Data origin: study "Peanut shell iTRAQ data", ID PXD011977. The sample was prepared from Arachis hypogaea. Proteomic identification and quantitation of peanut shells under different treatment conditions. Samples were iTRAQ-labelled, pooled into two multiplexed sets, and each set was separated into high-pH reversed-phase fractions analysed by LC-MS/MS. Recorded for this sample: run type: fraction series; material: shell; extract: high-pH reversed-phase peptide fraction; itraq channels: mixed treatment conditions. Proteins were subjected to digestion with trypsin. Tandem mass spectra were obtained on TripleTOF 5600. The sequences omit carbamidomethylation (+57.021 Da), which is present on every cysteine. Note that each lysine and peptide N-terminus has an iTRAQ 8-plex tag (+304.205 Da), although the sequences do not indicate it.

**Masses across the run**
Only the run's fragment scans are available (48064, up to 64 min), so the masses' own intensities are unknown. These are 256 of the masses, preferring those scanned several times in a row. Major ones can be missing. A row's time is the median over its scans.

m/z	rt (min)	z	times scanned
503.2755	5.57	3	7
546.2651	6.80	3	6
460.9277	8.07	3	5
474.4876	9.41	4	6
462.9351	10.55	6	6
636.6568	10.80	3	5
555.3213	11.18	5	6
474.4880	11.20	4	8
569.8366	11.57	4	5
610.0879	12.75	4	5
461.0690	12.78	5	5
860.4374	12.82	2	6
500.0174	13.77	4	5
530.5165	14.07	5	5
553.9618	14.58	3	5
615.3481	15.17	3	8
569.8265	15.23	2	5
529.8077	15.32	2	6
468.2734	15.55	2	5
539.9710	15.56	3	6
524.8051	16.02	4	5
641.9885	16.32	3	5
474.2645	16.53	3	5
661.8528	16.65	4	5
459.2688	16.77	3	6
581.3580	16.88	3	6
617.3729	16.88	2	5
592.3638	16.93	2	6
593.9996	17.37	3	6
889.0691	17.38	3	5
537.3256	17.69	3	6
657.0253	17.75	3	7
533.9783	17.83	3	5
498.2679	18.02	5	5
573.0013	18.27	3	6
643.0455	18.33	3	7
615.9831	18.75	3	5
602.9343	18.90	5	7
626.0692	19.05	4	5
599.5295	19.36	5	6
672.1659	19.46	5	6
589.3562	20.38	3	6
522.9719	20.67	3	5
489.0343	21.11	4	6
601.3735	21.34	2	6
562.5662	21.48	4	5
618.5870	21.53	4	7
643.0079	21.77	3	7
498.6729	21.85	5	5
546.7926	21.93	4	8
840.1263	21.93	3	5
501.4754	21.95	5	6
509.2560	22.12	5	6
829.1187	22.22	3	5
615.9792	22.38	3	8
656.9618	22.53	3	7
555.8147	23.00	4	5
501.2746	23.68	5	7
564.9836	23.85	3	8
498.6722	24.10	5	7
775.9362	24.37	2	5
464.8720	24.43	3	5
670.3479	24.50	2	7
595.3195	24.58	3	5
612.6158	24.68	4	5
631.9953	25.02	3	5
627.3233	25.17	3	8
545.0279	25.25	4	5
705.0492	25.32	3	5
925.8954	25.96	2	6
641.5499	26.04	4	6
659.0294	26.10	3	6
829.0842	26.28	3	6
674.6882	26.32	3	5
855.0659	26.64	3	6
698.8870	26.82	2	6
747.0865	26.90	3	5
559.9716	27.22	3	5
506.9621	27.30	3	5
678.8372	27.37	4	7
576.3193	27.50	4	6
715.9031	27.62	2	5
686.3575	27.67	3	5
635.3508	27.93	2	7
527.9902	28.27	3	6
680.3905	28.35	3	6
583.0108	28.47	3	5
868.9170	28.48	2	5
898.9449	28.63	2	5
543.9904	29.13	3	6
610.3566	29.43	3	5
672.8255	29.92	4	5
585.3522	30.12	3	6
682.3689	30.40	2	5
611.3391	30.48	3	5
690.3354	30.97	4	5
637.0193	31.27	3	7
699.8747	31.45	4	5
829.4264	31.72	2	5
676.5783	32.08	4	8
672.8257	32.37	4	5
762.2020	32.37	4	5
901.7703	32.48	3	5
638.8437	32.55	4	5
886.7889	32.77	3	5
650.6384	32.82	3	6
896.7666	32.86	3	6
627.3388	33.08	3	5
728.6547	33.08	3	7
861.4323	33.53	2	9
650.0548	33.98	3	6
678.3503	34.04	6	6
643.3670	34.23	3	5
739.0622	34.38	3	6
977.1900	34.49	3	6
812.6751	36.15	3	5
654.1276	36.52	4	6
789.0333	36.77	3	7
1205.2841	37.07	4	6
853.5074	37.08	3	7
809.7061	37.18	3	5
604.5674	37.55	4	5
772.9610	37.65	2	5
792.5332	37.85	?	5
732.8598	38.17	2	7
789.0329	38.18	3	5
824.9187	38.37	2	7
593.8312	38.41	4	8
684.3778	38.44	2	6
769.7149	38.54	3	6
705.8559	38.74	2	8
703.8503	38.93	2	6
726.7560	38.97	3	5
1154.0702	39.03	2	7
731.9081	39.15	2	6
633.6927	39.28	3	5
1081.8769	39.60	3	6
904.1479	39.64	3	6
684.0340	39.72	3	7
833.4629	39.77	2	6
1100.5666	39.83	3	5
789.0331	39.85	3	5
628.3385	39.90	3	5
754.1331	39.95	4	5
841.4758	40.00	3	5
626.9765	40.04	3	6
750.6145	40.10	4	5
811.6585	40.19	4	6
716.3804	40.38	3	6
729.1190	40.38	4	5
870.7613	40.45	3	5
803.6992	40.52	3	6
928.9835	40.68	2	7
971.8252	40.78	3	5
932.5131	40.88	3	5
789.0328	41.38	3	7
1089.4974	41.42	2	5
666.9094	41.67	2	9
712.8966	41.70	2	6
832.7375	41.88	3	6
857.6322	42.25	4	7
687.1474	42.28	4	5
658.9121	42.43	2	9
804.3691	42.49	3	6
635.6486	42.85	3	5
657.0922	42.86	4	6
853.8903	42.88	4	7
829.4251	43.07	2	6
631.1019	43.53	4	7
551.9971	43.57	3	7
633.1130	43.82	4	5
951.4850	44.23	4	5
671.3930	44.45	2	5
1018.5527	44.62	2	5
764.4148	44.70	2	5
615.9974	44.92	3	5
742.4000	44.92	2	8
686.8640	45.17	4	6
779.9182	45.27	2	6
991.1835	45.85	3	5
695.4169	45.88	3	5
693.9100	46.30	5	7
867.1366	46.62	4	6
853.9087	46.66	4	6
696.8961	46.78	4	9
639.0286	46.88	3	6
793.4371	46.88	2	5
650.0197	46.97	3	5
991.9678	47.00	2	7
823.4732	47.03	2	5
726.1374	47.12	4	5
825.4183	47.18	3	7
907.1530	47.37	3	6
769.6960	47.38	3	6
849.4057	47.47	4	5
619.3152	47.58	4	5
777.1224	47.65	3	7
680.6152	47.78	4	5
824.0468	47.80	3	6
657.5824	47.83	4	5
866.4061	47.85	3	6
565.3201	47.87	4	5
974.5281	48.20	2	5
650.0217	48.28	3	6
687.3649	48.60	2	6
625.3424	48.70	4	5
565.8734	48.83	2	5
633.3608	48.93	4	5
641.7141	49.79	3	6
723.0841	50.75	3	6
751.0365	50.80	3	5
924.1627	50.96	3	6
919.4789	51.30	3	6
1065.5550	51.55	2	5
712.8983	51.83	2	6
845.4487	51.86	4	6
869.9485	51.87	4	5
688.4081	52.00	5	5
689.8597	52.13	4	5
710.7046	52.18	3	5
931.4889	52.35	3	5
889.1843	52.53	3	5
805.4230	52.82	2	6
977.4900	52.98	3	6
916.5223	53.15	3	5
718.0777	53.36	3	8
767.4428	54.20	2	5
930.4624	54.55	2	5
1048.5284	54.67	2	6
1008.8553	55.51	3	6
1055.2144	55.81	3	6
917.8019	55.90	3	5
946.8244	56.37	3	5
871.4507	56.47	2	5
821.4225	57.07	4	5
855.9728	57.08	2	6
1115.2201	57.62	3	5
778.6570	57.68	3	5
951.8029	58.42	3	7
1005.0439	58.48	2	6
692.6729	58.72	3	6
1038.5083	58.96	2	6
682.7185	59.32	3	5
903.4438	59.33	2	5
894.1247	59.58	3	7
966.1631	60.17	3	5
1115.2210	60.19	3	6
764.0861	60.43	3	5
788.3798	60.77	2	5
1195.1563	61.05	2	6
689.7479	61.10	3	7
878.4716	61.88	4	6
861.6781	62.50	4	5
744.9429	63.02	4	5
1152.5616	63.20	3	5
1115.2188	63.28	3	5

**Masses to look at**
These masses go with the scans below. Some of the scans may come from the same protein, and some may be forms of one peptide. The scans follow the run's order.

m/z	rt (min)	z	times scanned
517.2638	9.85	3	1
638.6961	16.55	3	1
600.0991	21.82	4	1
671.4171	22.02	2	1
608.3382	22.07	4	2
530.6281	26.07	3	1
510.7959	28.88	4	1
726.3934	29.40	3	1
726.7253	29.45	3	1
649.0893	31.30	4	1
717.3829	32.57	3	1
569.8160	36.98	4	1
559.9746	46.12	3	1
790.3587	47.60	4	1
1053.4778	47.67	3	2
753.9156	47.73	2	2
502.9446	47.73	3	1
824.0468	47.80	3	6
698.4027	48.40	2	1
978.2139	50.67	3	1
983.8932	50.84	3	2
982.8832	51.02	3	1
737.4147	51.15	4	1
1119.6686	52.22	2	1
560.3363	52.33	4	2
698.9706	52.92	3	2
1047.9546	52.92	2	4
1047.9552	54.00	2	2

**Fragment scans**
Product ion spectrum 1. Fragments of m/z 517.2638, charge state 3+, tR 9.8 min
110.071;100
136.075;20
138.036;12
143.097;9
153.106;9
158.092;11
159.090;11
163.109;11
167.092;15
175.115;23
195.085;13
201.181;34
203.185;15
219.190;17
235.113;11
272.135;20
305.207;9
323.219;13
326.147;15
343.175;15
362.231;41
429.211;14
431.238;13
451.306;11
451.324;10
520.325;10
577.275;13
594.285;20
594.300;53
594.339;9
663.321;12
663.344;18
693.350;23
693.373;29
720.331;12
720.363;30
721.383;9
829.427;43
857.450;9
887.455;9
Assigned peaks: y4 at 431.238, y5 +Y at 594.300, y6 +V at 693.373, y8 +GH at 887.455, b1 +G at 362.231, b3 +WD at 663.344, b4 +G at 720.363, b5 2+ +H at 429.211, y1-NH3 at 158.092, y2-NH3 at 272.135, y3-NH3 at 343.175, y5-NH3 at 577.275, a2 at 520.325, imm H at 110.071, imm Y at 136.075, imm W at 159.090
Best candidate: GWDGHVYAANR [almost certain]

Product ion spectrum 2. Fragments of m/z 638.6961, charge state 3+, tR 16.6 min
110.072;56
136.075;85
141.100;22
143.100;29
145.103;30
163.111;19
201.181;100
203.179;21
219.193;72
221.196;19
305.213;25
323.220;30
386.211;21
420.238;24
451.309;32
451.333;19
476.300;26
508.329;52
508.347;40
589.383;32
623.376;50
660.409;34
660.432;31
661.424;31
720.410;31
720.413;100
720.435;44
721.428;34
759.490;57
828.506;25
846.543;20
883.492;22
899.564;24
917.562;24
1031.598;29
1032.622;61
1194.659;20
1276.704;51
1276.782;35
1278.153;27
Assigned peaks: nothing assigned
Best candidate: unidentified

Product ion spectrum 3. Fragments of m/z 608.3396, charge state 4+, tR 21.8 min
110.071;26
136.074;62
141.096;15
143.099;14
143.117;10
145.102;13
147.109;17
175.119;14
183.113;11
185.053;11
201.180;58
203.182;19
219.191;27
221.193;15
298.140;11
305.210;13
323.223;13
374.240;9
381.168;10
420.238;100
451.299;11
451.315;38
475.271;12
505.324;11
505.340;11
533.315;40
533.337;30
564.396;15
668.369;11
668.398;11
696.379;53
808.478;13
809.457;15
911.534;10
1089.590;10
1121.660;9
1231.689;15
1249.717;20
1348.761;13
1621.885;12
Assigned peaks: y1 +K at 451.315, y5 at 808.478, y8 +VDV at 1121.660, y9 +Q at 1249.717, y10 +V at 1348.761, y13 +N(deam)SA at 1621.885, b1 +D at 420.238, b2 +L at 533.315, b3 +Y at 696.379, b4 +I at 809.457, y9-H2O at 1231.689, a2 at 505.324, a3 at 668.398, imm Y at 136.074, tag ion at 305.210
Best candidate: DLYIN(deam)SAVQVDVSGGRK [about even] or DLYINSAVQ(deam)VDVSGGRK [less likely] or DLYINSAVQVDVSGGRK with an M+1 precursor [less likely]

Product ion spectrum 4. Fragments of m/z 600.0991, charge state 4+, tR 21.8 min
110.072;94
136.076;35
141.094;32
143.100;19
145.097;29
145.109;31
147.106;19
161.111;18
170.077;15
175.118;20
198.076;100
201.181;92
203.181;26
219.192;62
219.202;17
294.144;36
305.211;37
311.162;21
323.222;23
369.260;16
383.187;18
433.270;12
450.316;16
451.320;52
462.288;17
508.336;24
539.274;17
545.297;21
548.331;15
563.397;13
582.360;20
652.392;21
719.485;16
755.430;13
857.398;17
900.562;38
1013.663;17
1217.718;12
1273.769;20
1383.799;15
Assigned peaks: y1 +K at 451.320, y2 +M at 582.360, b1 2+ +K at 369.260, b3 +YI at 1013.663, imm H at 110.072, imm Y at 136.076, tag ion at 305.211
Best candidate: KYIFGGHVAAYMK [highly likely]

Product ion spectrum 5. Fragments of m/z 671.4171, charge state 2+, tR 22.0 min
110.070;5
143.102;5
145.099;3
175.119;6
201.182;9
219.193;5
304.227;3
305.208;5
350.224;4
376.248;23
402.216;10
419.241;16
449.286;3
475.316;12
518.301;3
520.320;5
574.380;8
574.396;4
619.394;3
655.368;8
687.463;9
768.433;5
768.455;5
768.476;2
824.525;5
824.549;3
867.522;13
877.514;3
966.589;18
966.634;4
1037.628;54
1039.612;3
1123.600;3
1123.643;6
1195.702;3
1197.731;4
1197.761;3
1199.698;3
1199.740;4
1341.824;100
Assigned peaks: y1 +R at 175.119, y3 +PF at 419.241, y4 +V at 518.301, y5 +H at 655.368, y6 +I at 768.455, y7 +V at 867.522, y8 +V at 966.589, b1 +A at 376.248, b2 +V at 475.316, b3 +V at 574.380, b4 +I at 687.463, b5 +H at 824.525, y3-NH3 at 402.216, prec at 1341.824, internal VVIH at 449.286, imm H at 110.070
Best candidate: AVVIHVPFR [almost certain]

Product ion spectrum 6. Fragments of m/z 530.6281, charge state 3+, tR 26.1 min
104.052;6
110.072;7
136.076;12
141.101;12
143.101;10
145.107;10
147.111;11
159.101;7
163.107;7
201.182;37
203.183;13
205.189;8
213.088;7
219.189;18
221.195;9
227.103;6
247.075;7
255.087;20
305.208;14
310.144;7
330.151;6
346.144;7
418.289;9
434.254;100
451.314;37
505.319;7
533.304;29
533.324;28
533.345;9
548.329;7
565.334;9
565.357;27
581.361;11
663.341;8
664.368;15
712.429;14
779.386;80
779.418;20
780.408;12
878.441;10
Assigned peaks: y1 +K at 451.314, y2 +N at 565.357, y3 +F at 712.429, b1 +E at 434.254, b2 +V at 533.324, b3 +M at 664.368, b4 +D at 779.386, y2-NH3 at 548.329, a2 at 505.319, internal MD at 247.075, internal VMD at 346.144, imm M at 104.052
Best candidate: EVMDVFNK [almost certain]

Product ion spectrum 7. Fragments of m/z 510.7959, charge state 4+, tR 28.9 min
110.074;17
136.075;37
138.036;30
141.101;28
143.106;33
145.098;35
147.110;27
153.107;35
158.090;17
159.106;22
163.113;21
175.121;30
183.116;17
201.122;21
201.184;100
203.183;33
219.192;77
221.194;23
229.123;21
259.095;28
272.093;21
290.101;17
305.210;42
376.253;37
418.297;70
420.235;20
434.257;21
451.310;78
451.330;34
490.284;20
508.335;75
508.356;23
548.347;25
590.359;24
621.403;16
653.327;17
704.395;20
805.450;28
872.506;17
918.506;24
Assigned peaks: nothing assigned
Best candidate: no reliable match

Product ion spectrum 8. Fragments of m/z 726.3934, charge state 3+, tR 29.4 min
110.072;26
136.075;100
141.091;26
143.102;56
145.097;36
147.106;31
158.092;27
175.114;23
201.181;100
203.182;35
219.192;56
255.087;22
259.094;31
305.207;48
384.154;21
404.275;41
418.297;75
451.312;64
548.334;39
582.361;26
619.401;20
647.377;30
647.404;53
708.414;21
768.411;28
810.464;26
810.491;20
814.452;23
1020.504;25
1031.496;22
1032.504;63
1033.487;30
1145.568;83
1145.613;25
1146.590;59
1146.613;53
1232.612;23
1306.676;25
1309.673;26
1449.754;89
Assigned peaks: y1 +K at 451.312, y2 +M at 582.361, y4 +DA at 768.411, b1 +V at 404.275, b3 +SG at 548.334, b4 +V at 647.404, b5 +Y at 810.464, imm Y at 136.075
Best candidate: VSGVYESANVVDAMK [almost certain]

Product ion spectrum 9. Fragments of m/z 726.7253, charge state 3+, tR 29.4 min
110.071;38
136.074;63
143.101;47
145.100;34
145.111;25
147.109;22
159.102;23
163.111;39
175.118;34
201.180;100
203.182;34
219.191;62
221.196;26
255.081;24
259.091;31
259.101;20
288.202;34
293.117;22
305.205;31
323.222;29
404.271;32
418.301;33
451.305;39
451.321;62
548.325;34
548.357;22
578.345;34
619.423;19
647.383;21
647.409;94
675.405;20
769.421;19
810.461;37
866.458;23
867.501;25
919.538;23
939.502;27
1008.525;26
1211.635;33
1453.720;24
Assigned peaks: y1 +K at 451.321, y5 at 867.501, b3 +VSG at 548.325, b4 +V at 647.409, b5 +Y at 810.461, b6 +E at 939.502, b9 +SAN at 1211.635, b7-H2O at 1008.525, imm Y at 136.074
Best candidate: VSGVYESANVVDAMK with an M+1 precursor [highly likely]

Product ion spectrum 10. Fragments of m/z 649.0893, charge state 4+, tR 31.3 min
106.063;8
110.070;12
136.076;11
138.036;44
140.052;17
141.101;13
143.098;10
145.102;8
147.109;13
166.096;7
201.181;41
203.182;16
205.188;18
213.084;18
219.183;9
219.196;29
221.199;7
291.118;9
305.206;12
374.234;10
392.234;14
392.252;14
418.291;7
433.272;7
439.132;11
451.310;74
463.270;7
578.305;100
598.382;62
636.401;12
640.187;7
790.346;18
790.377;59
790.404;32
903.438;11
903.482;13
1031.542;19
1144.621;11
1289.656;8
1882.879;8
Assigned peaks: y1 +K at 451.310, y2 +F at 598.382, b1 +Q at 433.272, b14 at 1882.879, imm Y at 136.076
Best candidate: QVLENGSSNYEEIDIFK [about even]

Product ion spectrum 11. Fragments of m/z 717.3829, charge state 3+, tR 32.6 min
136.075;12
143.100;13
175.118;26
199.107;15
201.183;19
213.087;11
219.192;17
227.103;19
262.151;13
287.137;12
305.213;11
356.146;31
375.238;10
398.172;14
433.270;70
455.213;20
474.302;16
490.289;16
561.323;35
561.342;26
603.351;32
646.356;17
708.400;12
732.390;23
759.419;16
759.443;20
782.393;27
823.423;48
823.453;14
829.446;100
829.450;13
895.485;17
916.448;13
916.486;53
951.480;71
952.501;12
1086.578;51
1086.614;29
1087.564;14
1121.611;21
Assigned peaks: y1 +R at 175.118, y2 +S at 262.151, y3 +I at 375.238, y4 +V at 474.302, y5 +E at 603.351, y6 +E at 732.390, y7 +P at 829.446, y8 +S at 916.486, y10 +GL at 1086.578, b1 +Q at 433.270, b2 +Q at 561.323, b3 +F at 708.400, b4 +D at 823.423, b5 +Q at 951.480, b7 +IG at 1121.611, internal PE-CO at 199.107, internal PE at 227.103, internal PEE at 356.146, internal PEEV at 455.213, tag ion at 305.213
Best candidate: QQFDQIGLSPEEVISR [highly likely]

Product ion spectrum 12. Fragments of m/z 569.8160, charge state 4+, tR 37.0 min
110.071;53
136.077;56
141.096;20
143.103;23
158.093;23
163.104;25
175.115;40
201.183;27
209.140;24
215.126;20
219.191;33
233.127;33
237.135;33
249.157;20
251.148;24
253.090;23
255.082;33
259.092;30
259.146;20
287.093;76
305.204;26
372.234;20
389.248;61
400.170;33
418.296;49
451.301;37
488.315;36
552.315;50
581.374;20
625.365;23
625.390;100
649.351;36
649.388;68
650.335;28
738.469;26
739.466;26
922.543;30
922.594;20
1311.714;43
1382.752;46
Assigned peaks: y3 +LTR at 389.248, y4 +Y at 552.315, b1 +L at 418.296, b5 at 922.543, b8 +HHD at 1311.714, b9 +A at 1382.752, y1-NH3 at 158.093, imm H at 110.071, imm Y at 136.077
Best candidate: LYILDHHDALMPYLTR with an M+1 precursor [less likely]

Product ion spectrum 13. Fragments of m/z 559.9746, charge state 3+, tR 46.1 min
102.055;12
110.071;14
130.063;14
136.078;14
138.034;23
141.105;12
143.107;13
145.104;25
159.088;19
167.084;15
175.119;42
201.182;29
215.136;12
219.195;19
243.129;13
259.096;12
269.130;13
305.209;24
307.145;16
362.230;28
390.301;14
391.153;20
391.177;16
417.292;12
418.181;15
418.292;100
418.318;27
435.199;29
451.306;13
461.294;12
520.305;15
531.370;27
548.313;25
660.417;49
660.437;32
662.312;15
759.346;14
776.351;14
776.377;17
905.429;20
Assigned peaks: y1 +R at 175.119, y3 +ME at 435.199, y6 +NNI at 776.377, y7 +E at 905.429, b1 +L at 418.292, b3 +IE at 660.417, y3-NH3 at 418.181, y6-NH3 at 759.346, a1 at 390.301, imm E at 102.055, tag ion at 305.209
Best candidate: LIEIENNIMER [almost certain]

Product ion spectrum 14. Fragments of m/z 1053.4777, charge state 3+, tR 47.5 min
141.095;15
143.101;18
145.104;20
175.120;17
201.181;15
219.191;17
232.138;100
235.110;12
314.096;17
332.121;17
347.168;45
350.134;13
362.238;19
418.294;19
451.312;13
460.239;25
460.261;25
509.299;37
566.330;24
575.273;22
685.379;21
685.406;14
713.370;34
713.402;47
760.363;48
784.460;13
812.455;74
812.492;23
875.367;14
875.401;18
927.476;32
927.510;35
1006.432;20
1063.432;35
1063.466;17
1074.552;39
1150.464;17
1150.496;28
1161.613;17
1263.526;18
Assigned peaks: y1 +R at 175.120, y2 +G at 232.138, y3 +N(deam) at 347.168, y5 +DL at 575.273, y7 +GQ at 760.363, y8 +D at 875.401, y9 +M at 1006.432, y10 +G at 1063.432, y11 +S at 1150.464, b1 +G at 362.238, b2 +F at 509.299, b3 +G at 566.330, b4 +F at 713.402, b5 +V at 812.455, b6 +N(deam) at 927.476, b7 +F at 1074.552, a5 at 784.460, internal N(deam)FS-H2O at 332.121, internal N(deam)FS at 350.134
Best candidate: GFGFVN(deam)FSSDESASSALSGMDGQDLN(deam)GR [almost certain]

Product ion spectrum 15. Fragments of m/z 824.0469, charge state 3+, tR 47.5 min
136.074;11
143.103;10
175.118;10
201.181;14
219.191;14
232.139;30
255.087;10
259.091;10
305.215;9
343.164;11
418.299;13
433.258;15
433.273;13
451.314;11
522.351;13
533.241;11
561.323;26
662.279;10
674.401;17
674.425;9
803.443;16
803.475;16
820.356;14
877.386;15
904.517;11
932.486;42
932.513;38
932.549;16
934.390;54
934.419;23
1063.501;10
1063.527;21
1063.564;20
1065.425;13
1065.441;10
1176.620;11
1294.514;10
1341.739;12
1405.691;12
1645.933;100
Assigned peaks: y1 +R at 175.118, y2 +G at 232.139, y4 +WD at 533.241, y5 +E at 662.279, y7 +GT at 820.356, y8 +G at 877.386, y9 +G at 934.390, y10 +M at 1065.441, y12 +ND at 1294.514, b1 +Q at 433.273, b2 +Q at 561.323, b3 +L at 674.425, b4 +E at 803.443, b5 +E at 932.486, b6 +M at 1063.527, b7 +L at 1176.620, b9 +ND at 1405.691, internal EE at 259.091
Best candidate: QQLEEMLNDMGGGTEWDGR [almost certain]

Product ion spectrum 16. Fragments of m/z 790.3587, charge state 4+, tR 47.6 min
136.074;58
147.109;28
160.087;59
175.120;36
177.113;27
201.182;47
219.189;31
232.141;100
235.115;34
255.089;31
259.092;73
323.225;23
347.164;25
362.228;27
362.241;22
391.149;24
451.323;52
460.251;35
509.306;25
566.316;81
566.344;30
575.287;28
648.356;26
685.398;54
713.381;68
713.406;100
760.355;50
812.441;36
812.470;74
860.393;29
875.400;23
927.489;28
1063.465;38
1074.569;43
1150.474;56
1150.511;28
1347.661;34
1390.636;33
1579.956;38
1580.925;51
The same neutral mass as scan 14, at another charge and at about the same time. The peaks in common include that scan's b6, b7, y1, y2, y3, y7, y8 and y11.
Assigned peaks: y1 +R at 175.120, y2 +G at 232.141, y3 +N(deam) at 347.164, y4 +L at 460.251, y5 +D at 575.287, y7 +GQ at 760.355, y8 +D at 875.400, y10 +GM at 1063.465, y11 +S at 1150.474, b1 +G at 362.228, b2 +F at 509.306, b3 +G at 566.316, b4 +F at 713.381, b5 +V at 812.470, b6 +N(deam) at 927.489, b7 +F at 1074.569, a4 at 685.398
Best candidate: GFGFVN(deam)FSSDESASSALSGMDGQDLN(deam)GR [almost certain]

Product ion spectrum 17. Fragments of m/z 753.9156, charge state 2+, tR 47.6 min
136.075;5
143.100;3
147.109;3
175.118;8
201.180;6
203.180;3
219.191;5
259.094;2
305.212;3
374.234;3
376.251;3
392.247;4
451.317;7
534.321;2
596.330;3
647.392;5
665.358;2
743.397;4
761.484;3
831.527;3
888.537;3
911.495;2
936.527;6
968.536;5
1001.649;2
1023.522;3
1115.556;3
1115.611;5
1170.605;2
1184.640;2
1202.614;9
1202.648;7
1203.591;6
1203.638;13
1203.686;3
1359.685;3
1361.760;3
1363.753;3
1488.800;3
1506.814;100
Assigned peaks: y1 +R at 175.118, y5 at 665.358, y7 +FV at 911.495, y8 +G at 968.536, b1 +S at 392.247, b3 +FG at 596.330, b4 +F at 743.397, b8 at 1203.686, prec at 1506.814, tag ion at 305.212
Best candidate: SFGFVTFLER [highly likely]
Another precursor seems to contribute: AASILAGLSFSPEMQK [z=3] - y1 at 451.317, b3 at 534.321, b6 at 831.527, b7 at 888.537, y7 at 1170.605

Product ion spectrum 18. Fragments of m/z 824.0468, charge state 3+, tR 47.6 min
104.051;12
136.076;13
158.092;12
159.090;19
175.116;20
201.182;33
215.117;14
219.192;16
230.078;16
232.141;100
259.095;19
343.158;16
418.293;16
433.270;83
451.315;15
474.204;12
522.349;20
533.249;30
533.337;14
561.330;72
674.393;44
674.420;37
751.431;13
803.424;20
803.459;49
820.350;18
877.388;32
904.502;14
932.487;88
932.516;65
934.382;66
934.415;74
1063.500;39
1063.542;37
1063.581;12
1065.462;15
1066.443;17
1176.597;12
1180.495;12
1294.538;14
Same precursor as scan 15 and at about the same time. Recurring here: scan 15's b5, b6, y1, y2, y4, y7, y8 and y10.
Assigned peaks: y1 +R at 175.116, y2 +G at 232.141, y4 +WD at 533.249, y7 +GTE at 820.350, y8 +G at 877.388, y9 +G at 934.415, y10 +M at 1065.462, b1 +Q at 433.270, b2 +Q at 561.330, b3 +L at 674.420, b4 +E at 803.459, b5 +E at 932.487, b6 +M at 1063.542, y1-NH3 at 158.092, y2-NH3 at 215.117, a2 at 533.337, a5 at 904.502, internal ND at 230.078, internal EE at 259.095, internal MLND at 474.204, imm M at 104.051, imm W at 159.090
Best candidate: QQLEEMLNDMGGGTEWDGR [almost certain]

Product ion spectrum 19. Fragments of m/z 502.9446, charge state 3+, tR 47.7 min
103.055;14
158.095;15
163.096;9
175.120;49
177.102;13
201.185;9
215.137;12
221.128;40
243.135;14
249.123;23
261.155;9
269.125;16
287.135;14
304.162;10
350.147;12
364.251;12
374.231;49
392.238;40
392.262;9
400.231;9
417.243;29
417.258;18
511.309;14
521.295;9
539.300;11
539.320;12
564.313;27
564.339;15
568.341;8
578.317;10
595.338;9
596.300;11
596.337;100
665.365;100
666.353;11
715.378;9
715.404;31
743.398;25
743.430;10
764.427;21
Same neutral mass as scan 17, in a different charge state and at about the same time. Shared peaks include that scan's b1, b3, b4, y1 and y5.
Assigned peaks: y1 +R at 175.120, y2 +E at 304.162, y3 +L at 417.243, y4 +F at 564.313, y5 +T at 665.365, y6 +V at 764.427, b1 +S at 392.238, b2 +F at 539.320, b3 +G at 596.337, b4 +F at 743.398, y1-NH3 at 158.095, y2-NH3 at 287.135, b2-H2O at 521.295, b3-H2O at 578.317, a1 at 364.251, a2 at 511.309, a3 at 568.341, a4 at 715.404, internal LE-CO at 215.137, internal TF-CO at 221.128, internal LE at 243.135, internal TF at 249.123
Best candidate: SFGFVTFLER [almost certain]

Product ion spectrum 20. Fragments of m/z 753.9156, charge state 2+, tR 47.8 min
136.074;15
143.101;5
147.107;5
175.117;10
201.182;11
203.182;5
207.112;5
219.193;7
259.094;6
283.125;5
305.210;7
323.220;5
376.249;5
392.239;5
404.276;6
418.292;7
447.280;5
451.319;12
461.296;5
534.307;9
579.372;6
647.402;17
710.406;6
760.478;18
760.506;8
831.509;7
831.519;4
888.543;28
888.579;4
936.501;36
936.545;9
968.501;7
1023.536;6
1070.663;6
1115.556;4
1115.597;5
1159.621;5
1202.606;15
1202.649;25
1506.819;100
Assigned peaks: y1 +R at 175.117, y8 at 968.501, y9 +F at 1115.597, b1 +S at 392.239, prec at 1506.819, tag ion at 305.210
Best candidate: SFGFVTFLER [more likely than not] or IASAIQNTNDR [less likely]

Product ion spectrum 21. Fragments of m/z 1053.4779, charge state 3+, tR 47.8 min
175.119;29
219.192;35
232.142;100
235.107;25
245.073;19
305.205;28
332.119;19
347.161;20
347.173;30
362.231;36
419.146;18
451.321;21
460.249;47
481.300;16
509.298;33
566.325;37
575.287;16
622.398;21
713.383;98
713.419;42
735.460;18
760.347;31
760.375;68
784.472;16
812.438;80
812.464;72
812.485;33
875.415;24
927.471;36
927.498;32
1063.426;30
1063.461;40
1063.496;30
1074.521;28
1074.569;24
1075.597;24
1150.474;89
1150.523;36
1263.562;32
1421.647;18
The same precursor as scan 14 and at about the same time. Shared peaks include that scan's b3, b5, b7, y1, y2, y3, y7 and y11.
Assigned peaks: y1 +R at 175.119, y2 +G at 232.142, y3 +N(deam) at 347.173, y4 +L at 460.249, y5 +D at 575.287, y7 +GQ at 760.347, y10 +GMD at 1063.461, y11 +S at 1150.474, y12 +L at 1263.562, y14 +SA at 1421.647, b1 +G at 362.231, b2 +F at 509.298, b3 +G at 566.325, b4 +F at 713.383, b5 +V at 812.464, b6 +N(deam) at 927.498, b7 +F at 1074.569, a2 at 481.300, a5 at 784.472, internal FS at 235.107
Best candidate: GFGFVN(deam)FSSDESASSALSGMDGQDLN(deam)GR [almost certain]

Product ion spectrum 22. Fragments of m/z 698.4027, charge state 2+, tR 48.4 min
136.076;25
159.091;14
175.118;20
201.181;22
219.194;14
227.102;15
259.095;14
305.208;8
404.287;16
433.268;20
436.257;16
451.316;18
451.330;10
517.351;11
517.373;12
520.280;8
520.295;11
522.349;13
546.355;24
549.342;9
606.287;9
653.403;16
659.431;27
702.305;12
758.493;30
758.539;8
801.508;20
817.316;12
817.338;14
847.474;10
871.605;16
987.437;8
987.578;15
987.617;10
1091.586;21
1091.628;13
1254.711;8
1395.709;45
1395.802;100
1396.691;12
Assigned peaks: y1 +R at 175.118, y4 +TML at 520.295, y7 +LVD at 847.474, b1 +M at 436.257, b2 +I at 549.342, prec at 1395.802
Best candidate: MILVDTMLR [highly likely]

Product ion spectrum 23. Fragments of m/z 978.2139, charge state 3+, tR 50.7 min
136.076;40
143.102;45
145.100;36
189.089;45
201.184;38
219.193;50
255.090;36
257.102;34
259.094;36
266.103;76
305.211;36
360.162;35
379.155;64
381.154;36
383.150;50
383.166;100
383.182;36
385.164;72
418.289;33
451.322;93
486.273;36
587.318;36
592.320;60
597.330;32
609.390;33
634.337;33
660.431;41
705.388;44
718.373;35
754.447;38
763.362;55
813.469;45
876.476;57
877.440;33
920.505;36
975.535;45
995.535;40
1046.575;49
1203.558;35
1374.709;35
Assigned peaks: y1 +K at 451.322, y3 +GT at 609.390, y5 +GF at 813.469, b3 +ASE at 592.320, b6 +ISQ at 920.505, b11-H2O at 1374.709
Best candidate: ASEISQSQSAVIGPFTVLGFGTK [about even]

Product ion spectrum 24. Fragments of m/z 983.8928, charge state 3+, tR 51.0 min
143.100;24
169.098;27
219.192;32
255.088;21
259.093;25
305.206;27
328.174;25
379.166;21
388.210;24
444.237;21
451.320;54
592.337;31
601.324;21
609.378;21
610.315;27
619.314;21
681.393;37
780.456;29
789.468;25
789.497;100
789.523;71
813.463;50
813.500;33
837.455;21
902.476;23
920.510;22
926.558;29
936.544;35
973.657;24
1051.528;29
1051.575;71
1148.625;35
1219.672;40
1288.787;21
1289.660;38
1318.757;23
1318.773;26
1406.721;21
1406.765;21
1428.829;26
Assigned peaks: y1 +K at 451.320, y3 +GT at 609.378, y5 +GF at 813.463, y6 +L at 926.558, b6 at 920.510, b11 at 1406.721, b6-H2O at 902.476, b10-H2O at 1289.660
Best candidate: ASEISQSQTAVIGPFTVLGFGTK with an M+3 precursor [more likely than not]

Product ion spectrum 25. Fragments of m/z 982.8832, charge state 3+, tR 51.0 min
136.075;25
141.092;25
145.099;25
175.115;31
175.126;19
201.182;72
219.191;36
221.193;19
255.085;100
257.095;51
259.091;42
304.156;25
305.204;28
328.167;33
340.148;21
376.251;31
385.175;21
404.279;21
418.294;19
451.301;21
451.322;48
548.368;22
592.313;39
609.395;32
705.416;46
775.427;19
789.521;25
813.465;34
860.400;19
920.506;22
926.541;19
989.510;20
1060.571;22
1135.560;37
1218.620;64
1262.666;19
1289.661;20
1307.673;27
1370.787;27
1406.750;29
Assigned peaks: y1 +K at 451.322, y3 +GT at 609.395, y5 +GF at 813.465, y10 at 1370.787, b1 +A at 376.251, b3 +SE at 592.313, b4 +I at 705.416, b6 +SQ at 920.506, b10 at 1307.673, b11 +V at 1406.750, b7-H2O at 989.510, b9-H2O at 1218.620, b10-H2O at 1289.661
Best candidate: ASEISQSQTAVIGPFTVLGFGTK [highly likely]

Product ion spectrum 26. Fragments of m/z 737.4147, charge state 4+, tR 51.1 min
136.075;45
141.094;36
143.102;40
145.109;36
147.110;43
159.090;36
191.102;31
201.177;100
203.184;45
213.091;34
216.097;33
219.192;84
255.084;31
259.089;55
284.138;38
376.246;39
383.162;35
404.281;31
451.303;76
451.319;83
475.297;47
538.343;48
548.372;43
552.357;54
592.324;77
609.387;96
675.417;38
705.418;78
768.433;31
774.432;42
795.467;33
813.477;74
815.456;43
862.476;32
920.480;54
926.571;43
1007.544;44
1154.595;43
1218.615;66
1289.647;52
The same neutral mass as scan 25, at another charge and at about the same time. Shared peaks include scan 25's b1, b3, b4, y1, y3 and y5.
Assigned peaks: y1 +K at 451.319, y2 +T at 552.357, y3 +G at 609.387, y5 +GF at 813.477, y6 +L at 926.571, b1 +A at 376.246, b3 +SE at 592.324, b4 +I at 705.418, b7 +SQS at 1007.544, y5-H2O at 795.467, b5-H2O at 774.432, b9-H2O at 1218.615, b10-H2O at 1289.647
Best candidate: ASEISQSQTAVIGPFTVLGFGTK [highly likely]

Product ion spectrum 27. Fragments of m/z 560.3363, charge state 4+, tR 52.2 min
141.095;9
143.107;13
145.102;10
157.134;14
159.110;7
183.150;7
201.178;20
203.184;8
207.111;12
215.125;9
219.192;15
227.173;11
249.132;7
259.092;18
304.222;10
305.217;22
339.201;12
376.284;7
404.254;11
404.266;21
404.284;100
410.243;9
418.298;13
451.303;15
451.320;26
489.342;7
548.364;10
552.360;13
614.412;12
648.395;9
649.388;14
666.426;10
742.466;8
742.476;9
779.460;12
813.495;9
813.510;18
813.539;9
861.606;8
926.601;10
Assigned peaks: y1 +K at 451.320, y2 +T at 552.360, b1 +V at 404.284, b3 +PL at 614.412, b4 +Q at 742.476, b5 +A at 813.510, b6 +I at 926.601, y3-H2O at 648.395, y3-NH3 at 649.388, a1 at 376.284, internal PLQ at 339.201, internal PLQA at 410.243
Best candidate: VPLQAILLADSFNTK [almost certain]

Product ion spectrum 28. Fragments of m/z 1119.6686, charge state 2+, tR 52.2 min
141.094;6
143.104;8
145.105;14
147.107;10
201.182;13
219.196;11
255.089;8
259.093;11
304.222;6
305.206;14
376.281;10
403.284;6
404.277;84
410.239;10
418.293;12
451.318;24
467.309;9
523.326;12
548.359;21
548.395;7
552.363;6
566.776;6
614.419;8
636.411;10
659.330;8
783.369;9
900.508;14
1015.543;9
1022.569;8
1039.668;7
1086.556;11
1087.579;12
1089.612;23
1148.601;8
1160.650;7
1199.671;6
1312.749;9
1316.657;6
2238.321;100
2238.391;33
The same neutral mass as scan 27, in a different charge state and at about the same time. Shared peaks include scan 27's b1, b3, y1 and y2.
Assigned peaks: y1 +K at 451.318, y2 +T at 552.363, y5 +SFN at 900.508, y6 +D at 1015.543, y7 +A at 1086.556, y8 +L at 1199.671, y9 +L at 1312.749, b1 +V at 404.277, b3 +PL at 614.419, b7 at 1039.668, a1 at 376.281, prec at 2238.321, internal PLQA at 410.239, internal PLQAI at 523.326, internal PLQAIL at 636.411
Best candidate: VPLQAILLADSFNTK [almost certain]

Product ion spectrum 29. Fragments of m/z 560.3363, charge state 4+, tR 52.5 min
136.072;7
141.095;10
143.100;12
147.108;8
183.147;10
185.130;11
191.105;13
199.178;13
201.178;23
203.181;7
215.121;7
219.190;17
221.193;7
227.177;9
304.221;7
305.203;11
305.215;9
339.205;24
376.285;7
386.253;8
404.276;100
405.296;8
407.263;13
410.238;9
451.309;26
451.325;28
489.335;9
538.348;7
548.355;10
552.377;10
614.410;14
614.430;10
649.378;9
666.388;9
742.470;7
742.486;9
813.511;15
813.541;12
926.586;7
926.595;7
Same precursor as scan 27 and at about the same time. Shared peaks include scan 27's b1, b3, b4, b5, b6 and y1.
Assigned peaks: y1 +K at 451.325, b1 +V at 404.276, b3 +PL at 614.410, b4 +Q at 742.470, b5 +A at 813.511, b6 +I at 926.595, y3-NH3 at 649.378, a1 at 376.285, internal PLQA at 410.238
Best candidate: VPLQAILLADSFNTK [highly likely]

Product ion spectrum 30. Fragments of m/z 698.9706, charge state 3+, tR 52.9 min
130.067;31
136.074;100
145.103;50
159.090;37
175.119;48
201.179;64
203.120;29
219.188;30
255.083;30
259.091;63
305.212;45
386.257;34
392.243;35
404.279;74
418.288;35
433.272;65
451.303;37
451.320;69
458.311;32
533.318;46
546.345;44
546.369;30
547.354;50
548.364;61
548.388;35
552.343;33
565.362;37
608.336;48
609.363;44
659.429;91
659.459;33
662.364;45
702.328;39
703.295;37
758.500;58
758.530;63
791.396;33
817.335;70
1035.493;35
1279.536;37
Assigned peaks: b1 +V at 404.279, b2 +E at 533.318, b3 +E at 662.364, b4 +E at 791.396, b6 +ED at 1035.493, b8 +ED at 1279.536, tag ion at 305.212
Best candidate: VEEEEDEDFGMSLFD [highly likely]

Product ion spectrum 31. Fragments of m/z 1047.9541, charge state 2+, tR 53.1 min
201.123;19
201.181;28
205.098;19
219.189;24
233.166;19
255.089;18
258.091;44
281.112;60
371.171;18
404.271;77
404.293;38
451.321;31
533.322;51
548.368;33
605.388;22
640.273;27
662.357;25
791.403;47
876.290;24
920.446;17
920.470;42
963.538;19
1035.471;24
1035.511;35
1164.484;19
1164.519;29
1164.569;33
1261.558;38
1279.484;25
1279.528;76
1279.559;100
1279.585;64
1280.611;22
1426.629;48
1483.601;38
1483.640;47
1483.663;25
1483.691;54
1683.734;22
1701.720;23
Same neutral mass as scan 30, in a different charge state and at about the same time. Recurring here: scan 30's b2, b3, b4, b6 and b8.
Assigned peaks: y2 +FD at 281.112, b2 +VE at 533.322, b3 +E at 662.357, b4 +E at 791.403, b5 +E at 920.446, b6 +D at 1035.471, b7 +E at 1164.519, b8 +D at 1279.559, b9 +F at 1426.629, b10 +G at 1483.640, b12 +MS at 1701.720, b8-H2O at 1261.558
Best candidate: VEEEEDEDFGMSLFD [almost certain]

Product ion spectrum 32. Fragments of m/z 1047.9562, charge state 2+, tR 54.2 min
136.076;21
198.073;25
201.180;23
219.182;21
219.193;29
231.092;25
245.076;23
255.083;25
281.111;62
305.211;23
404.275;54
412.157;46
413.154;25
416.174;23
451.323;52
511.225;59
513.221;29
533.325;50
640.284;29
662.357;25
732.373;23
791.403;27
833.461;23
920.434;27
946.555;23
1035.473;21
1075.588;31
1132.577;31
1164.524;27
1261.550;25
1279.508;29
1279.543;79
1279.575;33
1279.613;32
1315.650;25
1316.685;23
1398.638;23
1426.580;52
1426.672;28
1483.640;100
Same precursor as scan 31. The peaks in common include that scan's b3, b4, b5, b6, b7, b8, b10 and y2.
Assigned peaks: y2 +FD at 281.111, b1 +V at 404.275, b2 +E at 533.325, b3 +E at 662.357, b4 +E at 791.403, b5 +E at 920.434, b6 +D at 1035.473, b7 +E at 1164.524, b8 +D at 1279.543, b9 +F at 1426.580, b10 +G at 1483.640, b8-H2O at 1261.550, tag ion at 305.211
Best candidate: VEEEEDEDFGMSLFD [almost certain]

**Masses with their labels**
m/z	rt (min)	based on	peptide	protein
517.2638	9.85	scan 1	GWDGHVYAANR	Delta(3)-Delta(2)-enoyl-CoA isomerase (A0A445DA95)
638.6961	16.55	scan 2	unlabelled	-
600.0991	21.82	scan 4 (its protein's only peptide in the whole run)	KYIFGGHVAAYMK	Large ribosomal subunit protein uL18 C-terminal eukaryotes domain-containing protein (A0A445BP56) (rests on one peptide)
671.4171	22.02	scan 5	AVVIHVPFR	40S ribosomal protein S7 (A0A444Z0F7)
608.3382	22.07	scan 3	DLYIN(deam)SAVQVDVSGGRK (modification uncertain)	40S ribosomal protein S7 (A0A444Z0F7)
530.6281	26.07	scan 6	EVMDVFNK	Protein TIC 40, chloroplastic (A0A445EVK2)
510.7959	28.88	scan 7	unlabelled	-
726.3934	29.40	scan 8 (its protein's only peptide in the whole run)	VSGVYESANVVDAMK	RRM domain-containing protein (A0A444XWP7) (rests on one peptide)
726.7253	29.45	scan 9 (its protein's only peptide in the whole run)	VSGVYESANVVDAMK with an M+1 precursor	RRM domain-containing protein (A0A444XWP7) (rests on one peptide)
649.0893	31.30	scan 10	QVLENGSSNYEEIDIFK (only a guess)	ABC transporter G family member (A0A444XRX1), if the peptide is right
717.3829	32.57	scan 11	QQFDQIGLSPEEVISR	Protein TIC 40, chloroplastic (A0A445EVK2)
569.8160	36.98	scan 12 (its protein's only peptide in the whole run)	LYILDHHDALMPYLTR with an M+1 precursor (only a guess)	Lipoxygenase (A0A445BFL9), if the peptide is right (rests on one peptide)
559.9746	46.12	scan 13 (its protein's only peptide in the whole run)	LIEIENNIMER	Lipoxygenase (A0A445BFL9) (rests on one peptide)
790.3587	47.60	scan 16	GFGFVN(deam)FSSDESASSALSGMDGQDLN(deam)GR	RRM domain-containing protein (A0A445DKG9)
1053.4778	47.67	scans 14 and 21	GFGFVN(deam)FSSDESASSALSGMDGQDLN(deam)GR	RRM domain-containing protein (A0A445DKG9)
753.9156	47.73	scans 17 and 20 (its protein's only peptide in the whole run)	SFGFVTFLER	RRM domain-containing protein (A0A445CUG1) (rests on one peptide)
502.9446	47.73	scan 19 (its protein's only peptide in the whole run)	SFGFVTFLER	RRM domain-containing protein (A0A445CUG1) (rests on one peptide)
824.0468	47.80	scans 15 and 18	QQLEEMLNDMGGGTEWDGR	Protein TIC 40, chloroplastic (A0A445EVK2)
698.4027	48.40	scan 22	MILVDTMLR	Delta(3)-Delta(2)-enoyl-CoA isomerase (A0A445DA95)
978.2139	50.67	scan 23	ASEISQSQSAVIGPFTVLGFGTK (uncertain)	a variant or close relative of Translation initiation factor eIF2B subunit epsilon (A0A445CNQ1), if the peptide is right
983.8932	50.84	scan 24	ASEISQSQTAVIGPFTVLGFGTK with an M+3 precursor (uncertain)	Translation initiation factor eIF2B subunit epsilon (A0A445CNQ1), if the peptide is right
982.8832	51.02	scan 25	ASEISQSQTAVIGPFTVLGFGTK	Translation initiation factor eIF2B subunit epsilon (A0A445CNQ1)
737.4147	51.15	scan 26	ASEISQSQTAVIGPFTVLGFGTK	Translation initiation factor eIF2B subunit epsilon (A0A445CNQ1)
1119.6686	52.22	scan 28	VPLQAILLADSFNTK	Translation initiation factor eIF2B subunit epsilon (A0A445CNQ1)
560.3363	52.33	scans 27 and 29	VPLQAILLADSFNTK	Translation initiation factor eIF2B subunit epsilon (A0A445CNQ1)
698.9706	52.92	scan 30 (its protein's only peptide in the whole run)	VEEEEDEDFGMSLFD	60S acidic ribosomal protein P3 (A0A445DN04) (rests on one peptide)
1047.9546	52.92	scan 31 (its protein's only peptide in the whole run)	VEEEEDEDFGMSLFD	60S acidic ribosomal protein P3 (A0A445DN04) (rests on one peptide)
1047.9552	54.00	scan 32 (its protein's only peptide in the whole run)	VEEEEDEDFGMSLFD	60S acidic ribosomal protein P3 (A0A445DN04) (rests on one peptide)

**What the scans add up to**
- Scans 1 and 22: 2 peptides of Delta(3)-Delta(2)-enoyl-CoA isomerase (Ahy_A04g017195, A0A445DA95). These scans cover residues 85-93 and 212-222 of its 248 residues.
- Scans 3 and 5: 2 peptides of 40S ribosomal protein S7 (Ahy_B05g075091, A0A444Z0F7). These scans cover residues 98-123 of its 246 residues.
- Scans 6, 11, 15 and 18: 3 peptides of Protein TIC 40, chloroplastic (Ahy_A01g004188, A0A445EVK2). These scans cover residues 230-248, 265-280 and 318-325 of its 340 residues.
- Scans 25, 26, 27, 28 and 29: 2 peptides of Translation initiation factor eIF2B subunit epsilon (Ahy_A06g027457, A0A445CNQ1). These scans cover residues 25-39 and 341-363 of its 750 residues. Scans 23 and 24 may belong here too.